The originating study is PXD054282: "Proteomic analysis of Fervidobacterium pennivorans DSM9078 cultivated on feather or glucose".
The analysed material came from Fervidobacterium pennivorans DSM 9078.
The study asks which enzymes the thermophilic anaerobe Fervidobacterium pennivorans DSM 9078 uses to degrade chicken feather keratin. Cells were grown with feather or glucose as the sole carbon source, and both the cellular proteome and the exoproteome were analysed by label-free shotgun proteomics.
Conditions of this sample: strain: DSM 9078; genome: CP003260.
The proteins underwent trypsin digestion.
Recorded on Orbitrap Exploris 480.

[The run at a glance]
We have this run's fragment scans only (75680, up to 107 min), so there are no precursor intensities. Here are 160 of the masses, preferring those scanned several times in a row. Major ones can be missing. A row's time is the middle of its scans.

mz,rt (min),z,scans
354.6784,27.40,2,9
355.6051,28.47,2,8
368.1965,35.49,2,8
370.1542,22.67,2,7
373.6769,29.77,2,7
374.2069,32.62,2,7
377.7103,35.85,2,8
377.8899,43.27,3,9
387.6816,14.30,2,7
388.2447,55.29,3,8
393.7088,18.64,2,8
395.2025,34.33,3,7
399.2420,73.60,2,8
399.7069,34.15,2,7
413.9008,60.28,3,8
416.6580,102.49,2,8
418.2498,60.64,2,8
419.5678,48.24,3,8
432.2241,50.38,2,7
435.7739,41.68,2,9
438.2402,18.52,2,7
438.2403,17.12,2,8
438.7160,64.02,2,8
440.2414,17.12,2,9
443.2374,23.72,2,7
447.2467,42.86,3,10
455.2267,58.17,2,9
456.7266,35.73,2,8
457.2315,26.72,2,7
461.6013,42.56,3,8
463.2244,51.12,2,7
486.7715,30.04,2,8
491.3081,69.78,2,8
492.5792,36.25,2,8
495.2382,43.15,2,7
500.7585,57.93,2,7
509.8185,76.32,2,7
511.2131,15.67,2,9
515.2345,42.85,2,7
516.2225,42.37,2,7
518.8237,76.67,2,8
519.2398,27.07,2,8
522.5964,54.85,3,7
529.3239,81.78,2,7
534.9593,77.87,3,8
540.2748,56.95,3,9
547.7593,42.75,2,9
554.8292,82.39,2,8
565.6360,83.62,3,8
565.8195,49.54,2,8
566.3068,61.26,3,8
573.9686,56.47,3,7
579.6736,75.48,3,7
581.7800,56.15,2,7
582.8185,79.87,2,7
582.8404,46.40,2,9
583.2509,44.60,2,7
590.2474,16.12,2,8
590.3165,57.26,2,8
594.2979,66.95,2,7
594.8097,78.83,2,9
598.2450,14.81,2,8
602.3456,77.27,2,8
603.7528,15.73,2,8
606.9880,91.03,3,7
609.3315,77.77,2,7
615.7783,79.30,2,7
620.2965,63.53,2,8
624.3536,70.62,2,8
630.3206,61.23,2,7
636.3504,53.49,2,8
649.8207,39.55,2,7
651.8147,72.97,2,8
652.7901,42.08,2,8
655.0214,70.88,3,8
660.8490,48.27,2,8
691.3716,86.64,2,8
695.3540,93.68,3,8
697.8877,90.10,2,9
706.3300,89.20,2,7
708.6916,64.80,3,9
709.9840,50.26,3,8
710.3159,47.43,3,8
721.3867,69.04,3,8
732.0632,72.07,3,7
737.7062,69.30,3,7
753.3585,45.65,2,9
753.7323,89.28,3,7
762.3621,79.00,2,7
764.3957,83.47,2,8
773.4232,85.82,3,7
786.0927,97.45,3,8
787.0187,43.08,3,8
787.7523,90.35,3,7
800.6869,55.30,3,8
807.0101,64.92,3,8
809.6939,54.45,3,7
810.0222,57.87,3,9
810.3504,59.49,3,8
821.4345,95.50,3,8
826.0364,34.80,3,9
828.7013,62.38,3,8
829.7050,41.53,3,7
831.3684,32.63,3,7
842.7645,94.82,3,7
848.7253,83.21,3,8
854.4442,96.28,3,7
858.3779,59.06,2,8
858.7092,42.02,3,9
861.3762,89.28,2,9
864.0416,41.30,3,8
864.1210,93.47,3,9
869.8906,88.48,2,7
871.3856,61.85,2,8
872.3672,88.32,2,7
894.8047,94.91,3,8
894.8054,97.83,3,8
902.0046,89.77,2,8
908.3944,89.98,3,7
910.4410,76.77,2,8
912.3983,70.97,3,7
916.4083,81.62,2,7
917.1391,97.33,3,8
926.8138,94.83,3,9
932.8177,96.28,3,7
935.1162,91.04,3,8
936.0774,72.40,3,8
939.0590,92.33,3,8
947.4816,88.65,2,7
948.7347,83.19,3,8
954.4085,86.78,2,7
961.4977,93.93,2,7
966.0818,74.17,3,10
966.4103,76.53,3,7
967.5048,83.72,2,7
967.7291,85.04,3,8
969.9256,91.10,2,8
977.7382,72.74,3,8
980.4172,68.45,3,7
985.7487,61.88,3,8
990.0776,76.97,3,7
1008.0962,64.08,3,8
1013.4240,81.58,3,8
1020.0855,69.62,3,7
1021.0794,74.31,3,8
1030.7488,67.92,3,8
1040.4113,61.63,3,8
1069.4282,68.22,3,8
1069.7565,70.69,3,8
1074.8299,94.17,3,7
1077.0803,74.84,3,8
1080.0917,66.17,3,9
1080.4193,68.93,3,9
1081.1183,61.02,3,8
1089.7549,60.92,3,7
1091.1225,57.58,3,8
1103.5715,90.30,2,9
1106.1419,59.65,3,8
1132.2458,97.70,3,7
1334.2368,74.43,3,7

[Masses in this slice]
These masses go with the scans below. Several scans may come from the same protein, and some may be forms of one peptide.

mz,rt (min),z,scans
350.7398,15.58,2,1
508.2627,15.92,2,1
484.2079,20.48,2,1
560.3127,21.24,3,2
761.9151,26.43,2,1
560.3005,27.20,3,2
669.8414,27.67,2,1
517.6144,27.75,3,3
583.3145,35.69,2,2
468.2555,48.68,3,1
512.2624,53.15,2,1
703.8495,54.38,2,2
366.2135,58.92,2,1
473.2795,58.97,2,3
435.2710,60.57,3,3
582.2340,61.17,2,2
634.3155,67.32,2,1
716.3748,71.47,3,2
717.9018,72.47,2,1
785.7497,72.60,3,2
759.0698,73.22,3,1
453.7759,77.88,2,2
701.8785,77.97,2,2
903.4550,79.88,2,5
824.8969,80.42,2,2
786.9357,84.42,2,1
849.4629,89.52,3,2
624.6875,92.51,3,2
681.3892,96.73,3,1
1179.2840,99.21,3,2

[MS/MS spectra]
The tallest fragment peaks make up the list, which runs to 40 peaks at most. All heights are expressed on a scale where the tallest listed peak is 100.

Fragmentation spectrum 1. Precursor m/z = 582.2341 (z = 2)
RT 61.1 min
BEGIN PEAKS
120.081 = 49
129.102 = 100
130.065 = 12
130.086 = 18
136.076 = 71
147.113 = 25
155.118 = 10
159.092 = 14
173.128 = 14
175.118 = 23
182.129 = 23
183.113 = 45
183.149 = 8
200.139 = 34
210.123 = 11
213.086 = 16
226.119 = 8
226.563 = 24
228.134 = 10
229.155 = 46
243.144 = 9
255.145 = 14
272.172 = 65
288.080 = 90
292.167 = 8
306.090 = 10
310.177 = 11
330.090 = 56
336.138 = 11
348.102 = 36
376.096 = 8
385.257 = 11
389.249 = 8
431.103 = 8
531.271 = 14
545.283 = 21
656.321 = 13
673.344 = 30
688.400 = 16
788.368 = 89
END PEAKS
Suggested sequence: none found

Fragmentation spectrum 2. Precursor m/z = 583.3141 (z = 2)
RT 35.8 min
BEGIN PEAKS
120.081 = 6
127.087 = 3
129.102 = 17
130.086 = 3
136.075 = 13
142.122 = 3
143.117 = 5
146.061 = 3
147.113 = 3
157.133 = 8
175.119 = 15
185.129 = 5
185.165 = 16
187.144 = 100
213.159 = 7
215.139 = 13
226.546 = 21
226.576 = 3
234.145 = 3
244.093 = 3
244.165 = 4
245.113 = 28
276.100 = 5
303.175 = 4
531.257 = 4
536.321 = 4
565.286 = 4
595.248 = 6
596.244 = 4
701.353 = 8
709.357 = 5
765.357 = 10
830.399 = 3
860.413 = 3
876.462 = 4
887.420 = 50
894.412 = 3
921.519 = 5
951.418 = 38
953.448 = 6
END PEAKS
Suggested sequence: VIVSHIGTNPE
Assignment confidence: unlikely
Fragment matches: 185.165 a(2); 213.159 b(2); 245.113 y(2); 536.321 b(5); 921.519 b(9)

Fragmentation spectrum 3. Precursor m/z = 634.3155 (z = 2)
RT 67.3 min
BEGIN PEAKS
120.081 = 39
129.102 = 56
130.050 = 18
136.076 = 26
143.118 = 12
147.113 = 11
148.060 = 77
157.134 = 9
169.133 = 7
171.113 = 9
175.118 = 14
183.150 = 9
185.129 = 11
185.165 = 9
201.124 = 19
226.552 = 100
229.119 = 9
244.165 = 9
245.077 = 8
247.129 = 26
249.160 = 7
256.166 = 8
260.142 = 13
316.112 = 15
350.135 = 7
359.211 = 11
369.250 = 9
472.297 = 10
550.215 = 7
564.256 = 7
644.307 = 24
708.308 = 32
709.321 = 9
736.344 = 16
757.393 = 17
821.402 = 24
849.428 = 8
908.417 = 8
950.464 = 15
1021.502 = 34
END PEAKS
Suggested sequence: MKVISFDEAVE
Assignment confidence: confident
Fragment matches: 120.081 immonium F; 130.050 y(1)-18; 148.060 y(1); 229.119 y(2)-18; 247.129 y(2); 260.142 b(2); 316.112 int. DEA; 350.135 int. SFD; 359.211 b(3); 472.297 b(4); 950.464 b(8); 1021.502 b(9)

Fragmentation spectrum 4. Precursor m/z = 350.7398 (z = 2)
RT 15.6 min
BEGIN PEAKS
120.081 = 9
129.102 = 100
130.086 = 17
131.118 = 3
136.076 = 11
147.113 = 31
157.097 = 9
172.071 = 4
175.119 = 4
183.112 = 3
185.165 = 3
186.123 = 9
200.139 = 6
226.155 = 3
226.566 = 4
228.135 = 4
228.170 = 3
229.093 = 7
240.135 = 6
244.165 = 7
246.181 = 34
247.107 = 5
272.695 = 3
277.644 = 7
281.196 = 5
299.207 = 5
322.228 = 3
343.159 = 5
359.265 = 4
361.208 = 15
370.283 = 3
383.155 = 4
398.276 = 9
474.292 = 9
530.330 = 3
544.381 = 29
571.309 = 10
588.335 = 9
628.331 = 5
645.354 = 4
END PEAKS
Suggested sequence: GVGKLVK
Assignment confidence: confident
Fragment matches: 129.102 a(2); 130.086 y(1)-17; 147.113 y(1); 157.097 b(2); 186.123 a(3); 228.170 y(2)-18; 246.181 y(2); 272.695 y(5)^2; 299.207 int. GKL; 322.228 y(6)^2; 359.265 y(3); 398.276 int. VGKL; 544.381 y(5)

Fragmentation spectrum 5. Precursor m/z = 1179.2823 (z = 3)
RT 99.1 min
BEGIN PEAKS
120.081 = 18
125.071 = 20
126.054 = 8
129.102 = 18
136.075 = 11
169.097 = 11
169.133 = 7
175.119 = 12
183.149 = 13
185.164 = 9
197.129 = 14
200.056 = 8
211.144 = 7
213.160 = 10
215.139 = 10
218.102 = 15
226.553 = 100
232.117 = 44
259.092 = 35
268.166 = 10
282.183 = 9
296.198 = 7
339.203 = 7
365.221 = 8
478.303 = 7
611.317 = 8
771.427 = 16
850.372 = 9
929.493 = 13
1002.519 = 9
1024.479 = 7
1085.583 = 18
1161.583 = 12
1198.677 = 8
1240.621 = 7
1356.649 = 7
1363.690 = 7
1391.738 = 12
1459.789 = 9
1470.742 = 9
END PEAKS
Suggested sequence: VISFDEAVEFVKPGNTVMIGGFLGVGTPEGIIDK
Assignment confidence: possible
Fragment matches: 120.081 immonium F; 129.102 y(1)-18; 185.164 a(2); 213.160 b(2); 282.183 b(3)-18; 771.427 y(7); 929.493 y(9); 1085.583 y(11); 1198.677 y(12); 1459.789 y(15)

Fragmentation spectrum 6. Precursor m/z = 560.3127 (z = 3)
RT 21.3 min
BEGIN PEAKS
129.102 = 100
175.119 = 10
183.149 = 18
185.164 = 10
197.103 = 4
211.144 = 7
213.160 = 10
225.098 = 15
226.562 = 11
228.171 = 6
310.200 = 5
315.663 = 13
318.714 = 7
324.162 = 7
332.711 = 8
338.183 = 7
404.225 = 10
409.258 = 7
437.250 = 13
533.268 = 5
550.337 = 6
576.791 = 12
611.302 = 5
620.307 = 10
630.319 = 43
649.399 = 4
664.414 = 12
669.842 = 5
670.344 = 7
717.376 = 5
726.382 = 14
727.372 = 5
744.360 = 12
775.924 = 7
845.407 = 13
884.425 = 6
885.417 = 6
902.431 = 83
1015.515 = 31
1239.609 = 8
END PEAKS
Suggested sequence: KVIVSHIGTNPETQR
Assignment confidence: confident
Fragment matches: 175.119 y(1); 185.164 int. VI-28; 197.103 int. SH-28; 211.144 b(2)-17; 213.160 int. VI; 225.098 int. SH; 228.171 b(2); 315.663 y(5)^2; 332.711 b(6)^2; 338.183 int. SHI; 404.225 y(3); 437.250 int. IVSH; 533.268 y(4); 576.791 y(10)^2; 611.302 y(11)-18^2; 620.307 y(11)^2; 630.319 y(5); 664.414 b(6); 669.842 y(12)^2; 670.344 y(12)^2+i; 717.376 y(13)-18^2; 726.382 y(13)^2; 744.360 y(6); 775.924 y(14)^2; 845.407 y(7); 884.425 y(8)-18; 902.431 y(8); 1015.515 y(9); 1239.609 y(11)

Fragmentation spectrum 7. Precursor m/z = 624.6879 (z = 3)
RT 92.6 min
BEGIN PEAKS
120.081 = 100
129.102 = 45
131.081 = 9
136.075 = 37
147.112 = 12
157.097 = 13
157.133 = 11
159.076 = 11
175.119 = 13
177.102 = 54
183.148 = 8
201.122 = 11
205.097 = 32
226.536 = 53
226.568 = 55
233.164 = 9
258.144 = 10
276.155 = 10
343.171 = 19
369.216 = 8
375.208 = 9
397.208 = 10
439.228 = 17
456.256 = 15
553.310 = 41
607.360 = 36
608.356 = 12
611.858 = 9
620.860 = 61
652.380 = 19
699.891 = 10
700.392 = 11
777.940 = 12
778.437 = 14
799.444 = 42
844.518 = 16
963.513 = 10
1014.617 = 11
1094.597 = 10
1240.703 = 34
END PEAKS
Suggested sequence: GFLGVGTPEGIIDKIVEK
Assignment confidence: confident
Fragment matches: 120.081 immonium F; 129.102 y(1)-18; 131.081 int. GT-28; 147.112 y(1); 157.097 int. GV; 159.076 int. GT; 177.102 a(2); 205.097 b(2); 258.144 y(2)-18; 276.155 y(2); 397.208 int. PEGI; 456.256 b(5)-18; 611.858 y(11)-18^2; 620.860 y(11)^2; 699.891 y(13)^2; 700.392 y(13)^2+i; 777.940 y(15)^2; 778.437 y(15)^2+i; 844.518 y(7); 1014.617 y(9); 1240.703 y(11)

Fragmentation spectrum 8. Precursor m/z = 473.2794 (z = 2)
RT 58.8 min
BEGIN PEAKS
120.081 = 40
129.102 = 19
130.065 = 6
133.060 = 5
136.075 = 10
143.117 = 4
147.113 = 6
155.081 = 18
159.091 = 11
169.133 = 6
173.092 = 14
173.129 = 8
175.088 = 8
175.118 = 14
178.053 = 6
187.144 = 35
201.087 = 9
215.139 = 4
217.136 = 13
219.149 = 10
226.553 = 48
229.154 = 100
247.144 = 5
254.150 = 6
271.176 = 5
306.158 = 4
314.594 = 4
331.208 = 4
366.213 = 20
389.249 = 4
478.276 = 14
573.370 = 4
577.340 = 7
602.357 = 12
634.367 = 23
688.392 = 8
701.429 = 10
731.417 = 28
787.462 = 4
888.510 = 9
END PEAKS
Suggested sequence: TLPGVFVGR
Assignment confidence: confident
Fragment matches: 120.081 immonium F; 175.118 y(1); 187.144 a(2); 215.139 b(2); 254.150 int. PGV; 331.208 y(3); 366.213 y(7)^2; 478.276 y(4); 577.340 y(5); 634.367 y(6); 731.417 y(7)

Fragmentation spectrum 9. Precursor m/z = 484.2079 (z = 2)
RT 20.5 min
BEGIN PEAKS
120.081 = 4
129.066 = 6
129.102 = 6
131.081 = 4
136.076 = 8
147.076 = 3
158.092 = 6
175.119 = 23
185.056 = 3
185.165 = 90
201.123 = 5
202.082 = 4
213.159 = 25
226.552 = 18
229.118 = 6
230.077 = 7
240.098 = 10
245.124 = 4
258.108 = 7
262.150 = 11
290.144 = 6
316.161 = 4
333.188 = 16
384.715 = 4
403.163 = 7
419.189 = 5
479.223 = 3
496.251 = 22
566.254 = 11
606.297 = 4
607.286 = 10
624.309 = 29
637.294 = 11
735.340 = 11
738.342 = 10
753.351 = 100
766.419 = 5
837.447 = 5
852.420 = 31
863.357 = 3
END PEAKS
Suggested sequence: NDTAFEDR
Assignment confidence: confident
Fragment matches: 120.081 immonium F; 158.092 y(1)-17; 175.119 y(1); 202.082 a(2); 230.077 b(2); 290.144 y(2); 419.189 y(3); 566.254 y(4); 637.294 y(5); 738.342 y(6)

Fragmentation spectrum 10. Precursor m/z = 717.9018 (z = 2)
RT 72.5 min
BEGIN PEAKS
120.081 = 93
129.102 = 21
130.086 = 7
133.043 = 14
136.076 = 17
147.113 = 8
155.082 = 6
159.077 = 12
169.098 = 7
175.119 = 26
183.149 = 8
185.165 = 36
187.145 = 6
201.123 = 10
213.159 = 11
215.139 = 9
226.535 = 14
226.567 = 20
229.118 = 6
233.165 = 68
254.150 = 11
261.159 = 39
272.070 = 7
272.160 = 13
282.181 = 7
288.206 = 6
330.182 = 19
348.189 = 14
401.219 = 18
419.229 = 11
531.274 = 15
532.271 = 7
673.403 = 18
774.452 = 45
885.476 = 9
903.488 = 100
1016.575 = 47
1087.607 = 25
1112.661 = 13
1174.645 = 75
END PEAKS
Suggested sequence: FLSAIETSNAIIR
Assignment confidence: confident
Fragment matches: 120.081 immonium F; 159.077 int. SA; 175.119 y(1); 201.123 int. LS; 233.165 a(2); 254.150 int. LSA-18; 261.159 b(2); 272.160 int. LSA; 288.206 y(2); 330.182 b(3)-18; 348.189 b(3); 401.219 b(4)-18; 419.229 b(4); 673.403 y(6); 774.452 y(7); 885.476 y(8)-18; 903.488 y(8); 1016.575 y(9); 1087.607 y(10); 1174.645 y(11)

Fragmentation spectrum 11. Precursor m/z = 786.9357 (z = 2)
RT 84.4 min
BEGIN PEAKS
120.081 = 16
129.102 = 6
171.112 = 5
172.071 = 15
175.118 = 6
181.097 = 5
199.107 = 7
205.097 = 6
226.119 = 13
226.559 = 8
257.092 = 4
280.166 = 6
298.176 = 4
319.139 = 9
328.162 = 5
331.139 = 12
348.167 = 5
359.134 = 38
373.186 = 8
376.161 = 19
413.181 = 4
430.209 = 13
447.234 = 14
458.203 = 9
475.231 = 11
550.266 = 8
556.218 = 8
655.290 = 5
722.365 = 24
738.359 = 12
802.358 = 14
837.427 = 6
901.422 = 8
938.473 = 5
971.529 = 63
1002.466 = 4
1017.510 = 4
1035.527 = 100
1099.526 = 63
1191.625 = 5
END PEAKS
Suggested sequence: no peptide assigned

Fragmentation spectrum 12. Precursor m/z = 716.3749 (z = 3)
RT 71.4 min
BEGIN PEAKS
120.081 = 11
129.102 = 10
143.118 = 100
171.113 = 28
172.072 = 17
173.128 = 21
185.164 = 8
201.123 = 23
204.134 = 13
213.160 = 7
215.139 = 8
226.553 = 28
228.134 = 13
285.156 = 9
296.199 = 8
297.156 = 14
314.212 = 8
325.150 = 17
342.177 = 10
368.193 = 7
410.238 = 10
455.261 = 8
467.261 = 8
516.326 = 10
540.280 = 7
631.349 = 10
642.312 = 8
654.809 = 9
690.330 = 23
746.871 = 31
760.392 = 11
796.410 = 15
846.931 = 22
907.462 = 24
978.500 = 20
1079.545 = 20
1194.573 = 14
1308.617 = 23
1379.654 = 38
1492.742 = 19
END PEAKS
Suggested sequence: GIGNLTVIANDTAFEDRGVGK
Assignment confidence: confident
Fragment matches: 120.081 immonium F; 129.102 y(1)-18; 143.118 a(2); 171.113 b(2); 172.072 int. GN; 173.128 int. TV-28; 185.164 int. VI-28; 201.123 int. TV; 204.134 y(2); 213.160 int. VI; 215.139 int. LT; 228.134 b(3); 285.156 int. IGN; 325.150 b(4)-17; 342.177 b(4); 455.261 b(5); 516.326 y(5); 540.280 y(10)^2; 631.349 y(6); 654.809 y(12)^2; 690.330 y(13)^2; 746.871 y(14)^2; 760.392 y(7); 796.410 y(15)^2; 846.931 y(16)^2; 907.462 y(8); 978.500 y(9); 1079.545 y(10); 1194.573 y(11); 1308.617 y(12); 1379.654 y(13); 1492.742 y(14)

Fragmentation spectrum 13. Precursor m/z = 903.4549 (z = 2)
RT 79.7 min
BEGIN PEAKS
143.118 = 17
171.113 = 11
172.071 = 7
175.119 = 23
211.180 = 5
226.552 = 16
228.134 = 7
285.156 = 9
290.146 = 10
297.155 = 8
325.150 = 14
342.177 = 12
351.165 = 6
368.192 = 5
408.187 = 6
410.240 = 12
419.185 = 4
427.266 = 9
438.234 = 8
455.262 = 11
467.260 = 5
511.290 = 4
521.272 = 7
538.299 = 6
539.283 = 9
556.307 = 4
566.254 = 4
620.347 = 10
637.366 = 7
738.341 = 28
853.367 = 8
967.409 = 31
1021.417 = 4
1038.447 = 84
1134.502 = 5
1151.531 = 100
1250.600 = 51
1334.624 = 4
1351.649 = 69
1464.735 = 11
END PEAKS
Relative to scan 12, the neutral mass is about 341.21 Da lighter. Shared peaks include that scan's b(2), b(3), b(4) and b(5). Moved by the same mass: that scan's y(5) to 175.119 (y(1) here), y(6) to 290.146 (y(2) here), y(7) to 419.185 (y(3) here), y(8) to 566.254 (y(4) here), y(10) to 738.341 (y(6) here).
Suggested sequence: GIGNLTVIANDTAFEDR
Assignment confidence: confident
Fragment matches: 143.118 a(2); 171.113 b(2); 172.071 int. GN; 175.119 y(1); 228.134 b(3); 285.156 int. IGN; 290.146 y(2); 325.150 b(4)-17; 342.177 b(4); 419.185 y(3); 427.266 a(5); 438.234 b(5)-17; 455.262 b(5); 538.299 b(6)-18; 539.283 b(6)-17; 556.307 b(6); 566.254 y(4); 637.366 b(7)-18; 738.341 y(6); 853.367 y(7); 967.409 y(8); 1021.417 y(9)-17; 1038.447 y(9); 1134.502 y(10)-17; 1151.531 y(10); 1250.600 y(11); 1334.624 y(12)-17; 1351.649 y(12); 1464.735 y(13)

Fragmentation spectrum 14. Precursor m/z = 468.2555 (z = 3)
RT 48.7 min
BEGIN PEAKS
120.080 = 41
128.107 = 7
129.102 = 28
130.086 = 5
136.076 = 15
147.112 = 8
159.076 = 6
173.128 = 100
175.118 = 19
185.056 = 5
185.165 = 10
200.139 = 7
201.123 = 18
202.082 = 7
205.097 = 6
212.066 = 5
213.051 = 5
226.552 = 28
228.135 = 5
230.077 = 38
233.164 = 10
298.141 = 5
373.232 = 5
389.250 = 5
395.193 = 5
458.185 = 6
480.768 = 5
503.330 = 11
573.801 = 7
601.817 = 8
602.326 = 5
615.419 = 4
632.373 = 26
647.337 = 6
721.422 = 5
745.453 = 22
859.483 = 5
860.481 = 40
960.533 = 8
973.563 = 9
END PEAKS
Suggested sequence: TVDNLDIESLKR
Assignment confidence: confident
Fragment matches: 173.128 a(2); 175.118 y(1); 200.139 y(3)-17^2; 201.123 b(2); 202.082 int. DN-28; 228.135 int. NL; 230.077 int. DN; 298.141 b(3)-18; 373.232 y(6)^2; 458.185 int. DNLD; 503.330 y(4); 601.817 y(10)^2; 632.373 y(5); 745.453 y(6); 860.481 y(7); 973.563 y(8)

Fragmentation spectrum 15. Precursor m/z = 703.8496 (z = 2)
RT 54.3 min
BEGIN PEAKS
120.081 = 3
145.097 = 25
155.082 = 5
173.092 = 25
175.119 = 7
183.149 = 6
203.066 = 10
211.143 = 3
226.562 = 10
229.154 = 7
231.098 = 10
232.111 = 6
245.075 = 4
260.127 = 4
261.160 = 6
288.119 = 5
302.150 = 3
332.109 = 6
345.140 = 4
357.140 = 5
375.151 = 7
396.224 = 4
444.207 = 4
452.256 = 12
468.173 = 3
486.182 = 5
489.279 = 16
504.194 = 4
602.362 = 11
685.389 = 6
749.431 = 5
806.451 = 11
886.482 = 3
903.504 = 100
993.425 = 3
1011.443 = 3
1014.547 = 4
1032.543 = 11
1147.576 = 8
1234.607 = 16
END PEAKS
Suggested sequence: unknown

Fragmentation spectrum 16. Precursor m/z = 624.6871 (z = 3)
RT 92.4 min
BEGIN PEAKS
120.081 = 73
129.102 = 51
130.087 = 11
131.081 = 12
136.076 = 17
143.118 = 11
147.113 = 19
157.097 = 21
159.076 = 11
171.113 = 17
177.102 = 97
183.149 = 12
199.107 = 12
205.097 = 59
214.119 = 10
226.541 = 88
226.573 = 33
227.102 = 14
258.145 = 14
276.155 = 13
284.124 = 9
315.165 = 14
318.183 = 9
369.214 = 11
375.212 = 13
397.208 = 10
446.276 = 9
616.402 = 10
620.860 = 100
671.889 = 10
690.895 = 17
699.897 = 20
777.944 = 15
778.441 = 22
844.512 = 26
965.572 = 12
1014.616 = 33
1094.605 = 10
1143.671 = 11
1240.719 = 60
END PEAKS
The same precursor as scan 7 and at about the same time. Recurring here: that scan's y(1), y(2), y(7), y(9), y(11), y(11)^2, y(13)^2 and y(15)^2.
Suggested sequence: GFLGVGTPEGIIDKIVEK
Assignment confidence: confident
Fragment matches: 120.081 immonium F; 129.102 y(1)-18; 130.087 y(1)-17; 131.081 int. GT-28; 143.118 int. LG-28; 147.113 y(1); 157.097 int. GV; 159.076 int. GT; 171.113 int. LG; 177.102 a(2); 199.107 int. TP; 205.097 b(2); 214.119 int. GVG; 227.102 int. PE; 258.145 y(2)-18; 276.155 y(2); 284.124 int. PEG; 315.165 int. GVGT; 318.183 b(3); 397.208 int. PEGI; 616.402 y(5); 620.860 y(11)^2; 690.895 y(13)-18^2; 699.897 y(13)^2; 777.944 y(15)^2; 778.441 y(15)^2+i; 844.512 y(7); 1014.616 y(9); 1143.671 y(10); 1240.719 y(11)

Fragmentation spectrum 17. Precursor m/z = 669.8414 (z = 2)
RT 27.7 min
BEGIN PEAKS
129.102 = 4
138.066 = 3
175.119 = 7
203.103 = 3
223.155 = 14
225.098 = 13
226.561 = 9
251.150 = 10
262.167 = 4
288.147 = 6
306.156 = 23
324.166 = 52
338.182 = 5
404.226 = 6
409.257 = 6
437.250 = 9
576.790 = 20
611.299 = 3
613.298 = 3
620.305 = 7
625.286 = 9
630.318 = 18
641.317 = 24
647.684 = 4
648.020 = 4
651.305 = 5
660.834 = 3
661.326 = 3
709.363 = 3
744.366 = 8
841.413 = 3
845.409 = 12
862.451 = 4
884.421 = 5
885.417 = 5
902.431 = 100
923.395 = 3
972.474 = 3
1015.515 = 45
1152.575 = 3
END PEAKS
Compared with scan 6, the neutral mass is about 340.25 Da lighter. Shared peaks include that scan's y(3), y(5), y(6), y(7), y(8), y(9), y(10)^2 and y(11)^2. Shifted by that mass: that scan's b(6) to 324.166 (b(3) here).
Suggested sequence: VSHIGTNPETQR
Assignment confidence: confident
Fragment matches: 175.119 y(1); 223.155 int. HI-28; 225.098 int. SH; 251.150 int. HI; 306.156 b(3)-18; 324.166 b(3); 338.182 int. SHI; 404.226 y(3); 409.257 a(4); 437.250 b(4); 576.790 y(10)^2; 611.299 y(11)-18^2; 613.298 y(5)-17; 620.305 y(11)^2; 630.318 y(5); 660.834 precursor-18^2; 661.326 precursor-17^2; 709.363 b(7); 744.366 y(6); 845.409 y(7); 884.421 y(8)-18; 885.417 y(8)-18+i; 902.431 y(8); 1015.515 y(9); 1152.575 y(10)

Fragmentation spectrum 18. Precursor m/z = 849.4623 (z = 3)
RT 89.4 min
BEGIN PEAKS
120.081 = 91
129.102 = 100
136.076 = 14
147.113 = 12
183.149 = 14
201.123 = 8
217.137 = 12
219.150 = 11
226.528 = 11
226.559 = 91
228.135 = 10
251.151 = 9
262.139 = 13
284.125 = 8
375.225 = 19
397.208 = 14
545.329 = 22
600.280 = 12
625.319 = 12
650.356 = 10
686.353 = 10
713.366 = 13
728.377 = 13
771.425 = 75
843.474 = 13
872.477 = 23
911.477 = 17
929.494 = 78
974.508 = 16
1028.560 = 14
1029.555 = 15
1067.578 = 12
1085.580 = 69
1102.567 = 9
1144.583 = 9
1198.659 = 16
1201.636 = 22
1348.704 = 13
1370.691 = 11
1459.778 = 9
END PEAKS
Suggested sequence: FVKPGNTVMIGGFLGVGTPEGIIDK
Assignment confidence: confident
Fragment matches: 120.081 immonium F; 129.102 y(1)-18; 147.113 y(1); 201.123 int. TV; 219.150 a(2); 228.135 b(4)-17^2; 262.139 y(2); 284.125 int. PEG; 375.225 y(3); 397.208 int. PEGI; 545.329 y(5); 600.280 int. PGNTVM; 625.319 int. PEGIID; 771.425 y(7); 843.474 b(8); 872.477 y(8); 911.477 y(9)-18; 929.494 y(9); 974.508 b(9); 1028.560 y(10); 1029.555 y(10)+i; 1067.578 y(11)-18; 1085.580 y(11); 1198.659 y(12); 1201.636 b(12); 1348.704 b(13); 1459.778 y(15)

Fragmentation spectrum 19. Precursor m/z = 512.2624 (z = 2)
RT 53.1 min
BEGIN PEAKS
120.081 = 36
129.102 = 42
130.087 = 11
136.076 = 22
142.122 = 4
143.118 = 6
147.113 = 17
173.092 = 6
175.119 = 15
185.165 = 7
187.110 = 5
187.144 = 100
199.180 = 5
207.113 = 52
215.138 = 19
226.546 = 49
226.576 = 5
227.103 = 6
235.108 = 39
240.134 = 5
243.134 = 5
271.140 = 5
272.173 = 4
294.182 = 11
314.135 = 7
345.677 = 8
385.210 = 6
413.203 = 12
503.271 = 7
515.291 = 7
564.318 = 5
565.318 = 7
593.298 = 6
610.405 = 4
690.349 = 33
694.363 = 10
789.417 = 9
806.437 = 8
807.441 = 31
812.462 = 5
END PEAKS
Suggested sequence: SFVPSEVMK
Assignment confidence: likely
Fragment matches: 120.081 immonium F; 129.102 y(1)-18; 130.087 y(1)-17; 147.113 y(1); 207.113 a(2); 235.108 b(2); 314.135 int. PSE; 345.677 y(6)^2; 413.203 int. VPSE; 593.298 y(5); 690.349 y(6); 789.417 y(7)

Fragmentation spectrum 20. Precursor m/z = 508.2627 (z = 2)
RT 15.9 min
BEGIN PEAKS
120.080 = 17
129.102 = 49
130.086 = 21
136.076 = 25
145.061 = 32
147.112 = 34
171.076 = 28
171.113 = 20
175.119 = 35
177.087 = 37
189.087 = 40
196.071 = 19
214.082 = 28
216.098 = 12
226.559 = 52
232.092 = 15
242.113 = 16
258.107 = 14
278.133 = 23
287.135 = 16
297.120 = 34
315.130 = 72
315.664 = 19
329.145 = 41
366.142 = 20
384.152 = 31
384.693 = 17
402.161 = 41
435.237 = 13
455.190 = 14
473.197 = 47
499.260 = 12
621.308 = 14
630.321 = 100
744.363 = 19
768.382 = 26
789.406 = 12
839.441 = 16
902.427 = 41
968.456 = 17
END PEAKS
Compared with scan 17, the neutral mass is about 323.16 Da lighter. Recurring here: scan 17's y(1), y(5), y(6) and y(8).
Suggested sequence: IGTNPETQR
Assignment confidence: confident
Fragment matches: 171.113 b(2); 175.119 y(1); 315.664 y(5)^2; 499.260 precursor-18^2; 630.321 y(5); 744.363 y(6); 902.427 y(8)

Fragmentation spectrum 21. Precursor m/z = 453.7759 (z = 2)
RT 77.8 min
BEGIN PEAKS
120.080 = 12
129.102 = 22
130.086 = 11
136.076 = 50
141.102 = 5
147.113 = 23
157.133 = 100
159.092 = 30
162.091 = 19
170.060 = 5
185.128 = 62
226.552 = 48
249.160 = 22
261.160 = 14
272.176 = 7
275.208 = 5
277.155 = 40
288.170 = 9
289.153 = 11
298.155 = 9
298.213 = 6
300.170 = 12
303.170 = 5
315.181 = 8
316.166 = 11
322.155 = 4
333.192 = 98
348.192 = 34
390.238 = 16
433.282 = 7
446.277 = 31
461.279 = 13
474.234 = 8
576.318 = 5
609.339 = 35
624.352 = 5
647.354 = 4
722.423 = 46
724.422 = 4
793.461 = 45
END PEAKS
Suggested sequence: LALYIWK
Assignment confidence: confident
Fragment matches: 129.102 y(1)-18; 130.086 y(1)-17; 136.076 immonium Y; 147.113 y(1); 157.133 a(2); 159.092 immonium W; 185.128 b(2); 249.160 int. LY-28; 272.176 int. IW-28; 277.155 int. LY; 298.213 b(3); 300.170 int. IW; 315.181 y(2)-18; 316.166 y(2)-17; 333.192 y(2); 348.192 int. ALY; 390.238 int. LYI; 433.282 a(4); 446.277 y(3); 461.279 b(4); 576.318 int. LYIW; 609.339 y(4); 722.423 y(5); 793.461 y(6)

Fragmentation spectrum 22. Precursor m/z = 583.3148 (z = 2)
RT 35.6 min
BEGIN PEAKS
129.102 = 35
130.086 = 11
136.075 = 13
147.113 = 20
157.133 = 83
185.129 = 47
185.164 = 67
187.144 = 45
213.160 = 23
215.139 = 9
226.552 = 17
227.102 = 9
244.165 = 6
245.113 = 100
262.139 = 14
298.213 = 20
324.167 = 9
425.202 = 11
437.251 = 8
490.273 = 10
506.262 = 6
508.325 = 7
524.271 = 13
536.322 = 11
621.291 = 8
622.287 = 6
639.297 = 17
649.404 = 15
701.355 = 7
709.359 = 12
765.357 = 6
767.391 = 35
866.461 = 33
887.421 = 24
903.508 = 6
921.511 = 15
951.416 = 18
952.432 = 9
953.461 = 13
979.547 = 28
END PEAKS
Suggested sequence: VIVSHIGTNPE
Assignment confidence: likely
Fragment matches: 185.164 a(2); 213.160 b(2); 227.102 y(2)-18; 245.113 y(2); 324.167 int. VSH; 437.251 int. IVSH; 508.325 a(5); 536.322 b(5); 649.404 b(6); 903.508 b(9)-18; 921.511 b(9); 953.461 y(9)

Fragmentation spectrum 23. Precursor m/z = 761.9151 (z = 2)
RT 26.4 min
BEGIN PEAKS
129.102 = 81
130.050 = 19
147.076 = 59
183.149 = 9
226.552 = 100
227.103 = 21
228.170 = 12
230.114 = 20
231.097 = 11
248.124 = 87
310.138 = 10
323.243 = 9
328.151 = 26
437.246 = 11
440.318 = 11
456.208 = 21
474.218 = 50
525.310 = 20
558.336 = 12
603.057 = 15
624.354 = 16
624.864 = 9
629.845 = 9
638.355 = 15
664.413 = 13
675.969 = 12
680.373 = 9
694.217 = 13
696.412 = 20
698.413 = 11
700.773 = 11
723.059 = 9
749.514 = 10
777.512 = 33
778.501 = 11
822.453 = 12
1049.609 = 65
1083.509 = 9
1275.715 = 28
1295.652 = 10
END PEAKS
Relative to scan 6, this peptide measures about 156.10 Da lighter. The peaks in common include scan 6's b(2) and b(6). Moved by the same mass: that scan's y(3) to 248.124 (y(2) here), y(5) to 474.218 (y(4) here), y(11) to 1083.509 (y(10) here).
Suggested sequence: KVIVSHIGTNPETQ
Assignment confidence: confident
Fragment matches: 130.050 y(1)-17; 147.076 y(1); 227.103 int. PE; 228.170 b(2); 230.114 y(2)-18; 231.097 y(2)-17; 248.124 y(2); 310.138 int. PET-18; 323.243 b(3)-18; 328.151 int. PET; 440.318 b(4); 456.208 y(4)-18; 474.218 y(4); 525.310 b(10)^2; 629.845 b(12)-17^2; 638.355 b(12)^2; 664.413 b(6); 680.373 b(13)-17^2; 777.512 b(7); 1049.609 b(10); 1083.509 y(10); 1275.715 b(12); 1295.652 y(12)

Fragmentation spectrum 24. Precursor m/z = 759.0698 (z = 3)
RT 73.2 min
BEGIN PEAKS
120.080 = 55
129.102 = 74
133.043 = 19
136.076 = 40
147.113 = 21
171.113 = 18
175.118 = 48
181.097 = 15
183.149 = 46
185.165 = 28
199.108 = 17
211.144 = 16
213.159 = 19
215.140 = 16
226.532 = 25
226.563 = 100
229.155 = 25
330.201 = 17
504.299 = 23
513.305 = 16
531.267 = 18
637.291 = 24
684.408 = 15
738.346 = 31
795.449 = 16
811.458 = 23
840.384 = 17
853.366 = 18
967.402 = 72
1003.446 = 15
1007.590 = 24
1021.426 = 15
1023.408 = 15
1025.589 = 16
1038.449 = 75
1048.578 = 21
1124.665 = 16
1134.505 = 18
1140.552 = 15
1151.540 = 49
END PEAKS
Relative to scan 13, the neutral mass is about 469.29 Da heavier. Shared peaks include scan 13's y(1), y(6), y(7), y(8), y(9) and y(10). Shifted by that mass: that scan's b(4) to 811.458 (b(8) here), b(6) to 1025.589 (b(10) here).
Suggested sequence: IVEKGIGNLTVIANDTAFEDR
Assignment confidence: confident
Fragment matches: 120.080 immonium F; 171.113 int. GI; 175.118 y(1); 185.165 a(2); 213.159 b(2); 215.140 int. LT; 504.299 b(10)-18^2; 513.305 b(10)^2; 637.291 y(5); 738.346 y(6); 811.458 b(8); 853.366 y(7); 967.402 y(8); 1007.590 b(10)-18; 1021.426 y(9)-17; 1025.589 b(10); 1038.449 y(9); 1124.665 b(11); 1134.505 y(10)-17; 1151.540 y(10)

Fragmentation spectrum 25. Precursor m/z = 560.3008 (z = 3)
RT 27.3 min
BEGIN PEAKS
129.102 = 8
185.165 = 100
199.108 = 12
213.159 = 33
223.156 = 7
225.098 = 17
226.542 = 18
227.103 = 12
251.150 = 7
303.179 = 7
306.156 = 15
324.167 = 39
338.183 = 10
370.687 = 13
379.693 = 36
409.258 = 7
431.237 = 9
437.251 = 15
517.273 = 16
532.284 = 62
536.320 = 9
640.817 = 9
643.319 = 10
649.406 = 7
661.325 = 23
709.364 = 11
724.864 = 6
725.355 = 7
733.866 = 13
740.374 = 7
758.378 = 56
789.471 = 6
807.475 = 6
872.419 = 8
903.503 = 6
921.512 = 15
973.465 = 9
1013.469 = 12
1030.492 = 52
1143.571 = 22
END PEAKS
Suggested sequence: VIVSHIGTNPETQRQ
Assignment confidence: confident
Fragment matches: 185.165 a(2); 199.108 int. PE-28; 213.159 b(2); 223.156 int. HI-28; 225.098 int. SH; 227.103 int. PE; 251.150 int. HI; 303.179 y(2); 306.156 int. VSH-18; 324.167 int. VSH; 338.183 int. SHI; 370.687 y(6)-18^2; 379.693 y(6)^2; 431.237 y(3); 437.251 int. IVSH; 532.284 y(4); 536.320 b(5); 640.817 y(11)^2; 643.319 y(5)-18; 649.406 b(6); 661.325 y(5); 724.864 y(13)-18^2; 725.355 y(13)-17^2; 733.866 y(13)^2; 740.374 y(6)-18; 758.378 y(6); 789.471 b(8)-18; 807.475 b(8); 872.419 y(7); 903.503 b(9)-18; 921.512 b(9); 973.465 y(8); 1013.469 y(9)-17; 1030.492 y(9); 1143.571 y(10)

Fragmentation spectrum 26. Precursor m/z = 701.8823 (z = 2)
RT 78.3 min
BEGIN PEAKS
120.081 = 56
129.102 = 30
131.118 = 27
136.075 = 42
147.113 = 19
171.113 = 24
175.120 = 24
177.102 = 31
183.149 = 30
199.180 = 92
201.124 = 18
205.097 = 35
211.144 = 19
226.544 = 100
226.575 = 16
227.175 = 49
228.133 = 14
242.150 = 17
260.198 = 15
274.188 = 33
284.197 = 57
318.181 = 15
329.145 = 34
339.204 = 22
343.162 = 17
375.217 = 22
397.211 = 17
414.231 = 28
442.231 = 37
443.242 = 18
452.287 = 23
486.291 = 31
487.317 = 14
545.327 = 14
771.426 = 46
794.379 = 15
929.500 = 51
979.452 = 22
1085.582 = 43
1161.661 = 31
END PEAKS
Against scan 16, the neutral mass is about 469.29 Da lighter. Shared peaks include scan 16's b(2), b(3) and y(1). Moved by the same mass: that scan's y(7) to 375.217 (y(3) here), y(9) to 545.327 (y(5) here), y(11) to 771.426 (y(7) here).
Suggested sequence: GFLGVGTPEGIIDK
Assignment confidence: confident
Fragment matches: 120.081 immonium F; 129.102 y(1)-18; 147.113 y(1); 177.102 a(2); 205.097 b(2); 284.197 int. GII; 318.181 b(3); 375.217 y(3); 397.211 int. PEGI; 545.327 y(5); 771.426 y(7); 929.500 y(9); 1085.582 y(11)

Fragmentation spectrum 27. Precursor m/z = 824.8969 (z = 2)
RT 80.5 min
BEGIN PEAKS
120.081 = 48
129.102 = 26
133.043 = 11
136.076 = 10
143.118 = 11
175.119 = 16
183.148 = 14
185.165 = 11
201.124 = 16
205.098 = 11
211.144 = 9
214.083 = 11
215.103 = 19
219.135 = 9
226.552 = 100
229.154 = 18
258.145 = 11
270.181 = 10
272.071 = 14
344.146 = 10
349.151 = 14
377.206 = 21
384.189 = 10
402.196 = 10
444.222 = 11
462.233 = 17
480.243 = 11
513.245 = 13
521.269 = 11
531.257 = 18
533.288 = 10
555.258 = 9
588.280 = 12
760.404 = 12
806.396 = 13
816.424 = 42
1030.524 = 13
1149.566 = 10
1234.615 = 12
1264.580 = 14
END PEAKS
Suggested sequence: unidentified

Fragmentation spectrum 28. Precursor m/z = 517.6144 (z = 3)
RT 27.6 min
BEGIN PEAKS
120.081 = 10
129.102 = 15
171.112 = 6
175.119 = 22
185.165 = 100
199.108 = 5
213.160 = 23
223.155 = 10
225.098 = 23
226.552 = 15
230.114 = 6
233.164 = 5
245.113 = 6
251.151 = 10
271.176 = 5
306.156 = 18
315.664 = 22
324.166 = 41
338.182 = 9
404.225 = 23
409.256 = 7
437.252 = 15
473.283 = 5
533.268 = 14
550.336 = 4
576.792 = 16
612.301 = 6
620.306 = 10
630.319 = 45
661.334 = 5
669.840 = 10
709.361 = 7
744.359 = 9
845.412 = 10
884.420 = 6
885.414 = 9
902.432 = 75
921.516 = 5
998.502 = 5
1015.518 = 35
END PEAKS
Relative to scan 25, the neutral mass is about 128.06 Da lighter. Shared peaks include scan 25's b(2) and b(9). Moved by the same mass, divided by the ion's charge: scan 25's y(2) to 175.119 (y(1) here), y(4) to 404.225 (y(3) here), y(5) to 533.268 (y(4) here), y(6) to 630.319 (y(5) here), y(6)^2 to 315.664 (y(5)^2 here).
Suggested sequence: VIVSHIGTNPETQR
Assignment confidence: confident
Fragment matches: 171.112 int. IG; 175.119 y(1); 185.165 a(2); 213.160 b(2); 223.155 int. HI-28; 225.098 int. SH; 230.114 int. TQ; 251.151 int. HI; 306.156 int. VSH-18; 315.664 y(5)^2; 324.166 int. VSH; 338.182 int. SHI; 404.225 y(3); 437.252 int. IVSH; 533.268 y(4); 576.792 y(10)^2; 620.306 y(11)^2; 630.319 y(5); 661.334 y(12)-17^2; 669.840 y(12)^2; 744.359 y(6); 845.412 y(7); 884.420 y(8)-18; 902.432 y(8); 921.516 b(9); 1015.518 y(9)

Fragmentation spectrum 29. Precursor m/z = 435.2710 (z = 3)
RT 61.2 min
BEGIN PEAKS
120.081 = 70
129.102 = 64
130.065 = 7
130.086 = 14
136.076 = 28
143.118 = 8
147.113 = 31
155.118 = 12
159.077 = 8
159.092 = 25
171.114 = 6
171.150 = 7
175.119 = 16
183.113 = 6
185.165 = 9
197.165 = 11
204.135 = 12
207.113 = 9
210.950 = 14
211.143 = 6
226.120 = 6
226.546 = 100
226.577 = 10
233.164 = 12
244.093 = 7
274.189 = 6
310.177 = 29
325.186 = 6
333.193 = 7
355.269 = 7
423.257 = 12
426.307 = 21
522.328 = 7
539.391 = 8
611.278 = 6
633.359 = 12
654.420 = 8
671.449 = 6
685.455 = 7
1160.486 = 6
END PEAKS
Suggested sequence: KILALDQVIYK
Assignment confidence: confident
Fragment matches: 129.102 y(1)-18; 130.086 y(1)-17; 136.076 immonium Y; 147.113 y(1); 310.177 y(2); 355.269 b(3); 423.257 y(3); 426.307 b(4); 522.328 y(4); 539.391 b(5); 633.359 y(5)-17; 654.420 b(6)

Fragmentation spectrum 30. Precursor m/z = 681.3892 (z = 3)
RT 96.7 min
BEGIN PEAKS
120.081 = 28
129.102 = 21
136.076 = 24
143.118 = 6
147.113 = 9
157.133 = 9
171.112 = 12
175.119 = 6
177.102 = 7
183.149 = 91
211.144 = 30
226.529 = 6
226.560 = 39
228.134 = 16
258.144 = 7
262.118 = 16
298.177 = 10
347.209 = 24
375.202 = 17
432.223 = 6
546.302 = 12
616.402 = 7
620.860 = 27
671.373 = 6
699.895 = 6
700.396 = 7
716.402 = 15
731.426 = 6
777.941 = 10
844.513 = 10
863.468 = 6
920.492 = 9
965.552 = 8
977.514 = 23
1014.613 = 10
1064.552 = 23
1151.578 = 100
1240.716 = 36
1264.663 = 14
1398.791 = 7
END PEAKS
Compared with scan 7, this peptide measures about 170.10 Da heavier. Recurring here: that scan's y(1), y(7), y(9), y(11), y(11)^2 and y(13)^2. Moved by the same mass: scan 7's b(2) to 375.202 (b(4) here).
Suggested sequence: IGGFLGVGTPEGIIDKIVEK
Assignment confidence: confident
Fragment matches: 120.081 immonium F; 129.102 y(1)-18; 143.118 a(2); 147.113 y(1); 171.112 b(2); 228.134 b(3); 258.144 y(2)-18; 262.118 int. GGF; 347.209 a(4); 375.202 b(4); 616.402 y(5); 620.860 y(11)^2; 699.895 y(13)^2; 700.396 y(13)^2+i; 731.426 y(6); 844.513 y(7); 1014.613 y(9); 1240.716 y(11); 1398.791 y(13)

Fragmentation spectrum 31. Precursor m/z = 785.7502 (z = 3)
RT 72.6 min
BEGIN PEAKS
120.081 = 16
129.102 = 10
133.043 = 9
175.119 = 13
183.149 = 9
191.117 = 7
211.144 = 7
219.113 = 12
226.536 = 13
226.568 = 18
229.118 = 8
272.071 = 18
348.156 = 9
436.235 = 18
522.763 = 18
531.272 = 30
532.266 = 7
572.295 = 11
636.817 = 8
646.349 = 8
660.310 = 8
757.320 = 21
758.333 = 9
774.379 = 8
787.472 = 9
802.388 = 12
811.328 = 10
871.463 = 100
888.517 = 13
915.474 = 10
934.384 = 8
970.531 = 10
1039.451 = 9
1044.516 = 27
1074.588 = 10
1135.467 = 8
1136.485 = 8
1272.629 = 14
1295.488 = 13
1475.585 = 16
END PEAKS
Suggested sequence: RQM[+15.9949]IAGELEVELVPQGTLAER
Assignment confidence: probable
Fragment matches: 175.119 y(1); 229.118 int. EV; 436.235 y(8)^2; 522.763 b(9)^2; 572.295 b(10)^2; 636.817 b(11)^2; 646.349 y(6); 802.388 b(7); 871.463 y(8); 915.474 b(8); 970.531 y(9); 1044.516 b(9); 1272.629 b(11)

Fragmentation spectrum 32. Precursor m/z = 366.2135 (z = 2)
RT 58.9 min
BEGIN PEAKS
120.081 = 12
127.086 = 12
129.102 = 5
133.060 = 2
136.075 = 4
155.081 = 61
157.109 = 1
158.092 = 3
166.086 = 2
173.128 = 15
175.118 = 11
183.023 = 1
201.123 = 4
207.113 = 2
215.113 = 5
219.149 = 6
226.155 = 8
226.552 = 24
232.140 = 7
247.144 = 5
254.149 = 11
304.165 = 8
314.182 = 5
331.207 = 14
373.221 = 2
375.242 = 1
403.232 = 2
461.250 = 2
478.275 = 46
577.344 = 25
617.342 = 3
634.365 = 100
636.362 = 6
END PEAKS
Relative to scan 8, the neutral mass is about 214.13 Da lighter. Recurring here: that scan's y(1), y(3), y(4), y(5) and y(6).
Suggested sequence: PGVFVGR
Assignment confidence: confident
Fragment matches: 120.081 immonium F; 127.086 a(2); 155.081 b(2); 157.109 y(1)-18; 158.092 y(1)-17; 175.118 y(1); 215.113 y(2)-17; 219.149 int. VF-28; 226.155 a(3); 232.140 y(2); 247.144 int. VF; 254.149 b(3); 304.165 int. GVF; 314.182 y(3)-17; 331.207 y(3); 403.232 int. GVFV; 461.250 y(4)-17; 478.275 y(4); 577.344 y(5); 617.342 y(6)-17; 634.365 y(6)

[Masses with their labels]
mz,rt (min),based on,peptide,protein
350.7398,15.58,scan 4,GVGKLVK,"3-oxoacid CoA-transferase, A subunit (H9UAY1)"
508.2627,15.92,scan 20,IGTNPETQR,"3-oxoacid CoA-transferase, A subunit (H9UAY1)"
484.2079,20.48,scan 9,NDTAFEDR,"3-oxoacid CoA-transferase, A subunit (H9UAY1)"
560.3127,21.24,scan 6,KVIVSHIGTNPETQR,"3-oxoacid CoA-transferase, A subunit (H9UAY1)"
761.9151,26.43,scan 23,KVIVSHIGTNPETQ,"3-oxoacid CoA-transferase, A subunit (H9UAY1)"
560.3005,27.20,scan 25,VIVSHIGTNPETQRQ,"3-oxoacid CoA-transferase, A subunit (H9UAY1)"
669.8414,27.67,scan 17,VSHIGTNPETQR,"3-oxoacid CoA-transferase, A subunit (H9UAY1)"
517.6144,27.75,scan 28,VIVSHIGTNPETQR,"3-oxoacid CoA-transferase, A subunit (H9UAY1)"
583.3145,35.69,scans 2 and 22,VIVSHIGTNPE (uncertain),"3-oxoacid CoA-transferase, A subunit (H9UAY1), if the peptide is right"
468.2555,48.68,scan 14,TVDNLDIESLKR,Radical SAM-linked protein (H9UAC7)
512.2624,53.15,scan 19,SFVPSEVMK (uncertain),"Radical SAM-linked protein (H9UAC7), if the peptide is right"
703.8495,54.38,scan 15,unassigned,-
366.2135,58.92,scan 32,PGVFVGR,Membrane-associated Zn-dependent protease (H9UCY5)
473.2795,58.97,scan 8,TLPGVFVGR,Membrane-associated Zn-dependent protease (H9UCY5)
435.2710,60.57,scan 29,KILALDQVIYK,Radical SAM-linked protein (H9UAC7)
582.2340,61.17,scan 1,unassigned,-
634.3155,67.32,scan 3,MKVISFDEAVE,"3-oxoacid CoA-transferase, A subunit (H9UAY1)"
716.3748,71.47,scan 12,GIGNLTVIANDTAFEDRGVGK,"3-oxoacid CoA-transferase, A subunit (H9UAY1)"
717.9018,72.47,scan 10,FLSAIETSNAIIR,Radical SAM-linked protein (H9UAC7)
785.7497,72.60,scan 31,RQM[+15.9949]IAGELEVELVPQGTLAER,"3-oxoacid CoA-transferase, A subunit (H9UAY1)"
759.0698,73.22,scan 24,IVEKGIGNLTVIANDTAFEDR,"3-oxoacid CoA-transferase, A subunit (H9UAY1)"
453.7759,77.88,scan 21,LALYIWK,Membrane-associated Zn-dependent protease (H9UCY5)
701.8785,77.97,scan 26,GFLGVGTPEGIIDK,"3-oxoacid CoA-transferase, A subunit (H9UAY1)"
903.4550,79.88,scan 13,GIGNLTVIANDTAFEDR,"3-oxoacid CoA-transferase, A subunit (H9UAY1)"
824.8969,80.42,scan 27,unassigned,-
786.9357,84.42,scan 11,unassigned,-
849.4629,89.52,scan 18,FVKPGNTVMIGGFLGVGTPEGIIDK,"3-oxoacid CoA-transferase, A subunit (H9UAY1)"
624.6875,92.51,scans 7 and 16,GFLGVGTPEGIIDKIVEK,"3-oxoacid CoA-transferase, A subunit (H9UAY1)"
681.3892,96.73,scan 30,IGGFLGVGTPEGIIDKIVEK,"3-oxoacid CoA-transferase, A subunit (H9UAY1)"
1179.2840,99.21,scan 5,VISFDEAVEFVKPGNTVMIGGFLGVGTPEGIIDK (uncertain),"3-oxoacid CoA-transferase, A subunit (H9UAY1), if the peptide is right"

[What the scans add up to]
- Scans 3, 4, 6, 7, 9, 12, 13, 16, 17, 18, 20, 23, 24, 25, 26, 28, 30 and 31: 17 peptides of 3-oxoacid CoA-transferase, A subunit (Ferpe_0536, H9UAY1). These scans cover residues 1-64 and 70-104 of its 218 residues. Scans 2, 5 and 22 may belong here too.
- Scans 8, 21 and 32: 3 peptides of Membrane-associated Zn-dependent protease (Ferpe_1301, H9UCY5). These scans cover residues 381-396 of its 496 residues.
- Scans 10, 14 and 29: 3 peptides of Radical SAM-linked protein (Ferpe_0329, H9UAC7). These scans cover residues 13-25, 70-81 and 118-128 of its 199 residues. Scan 19 may belong here too.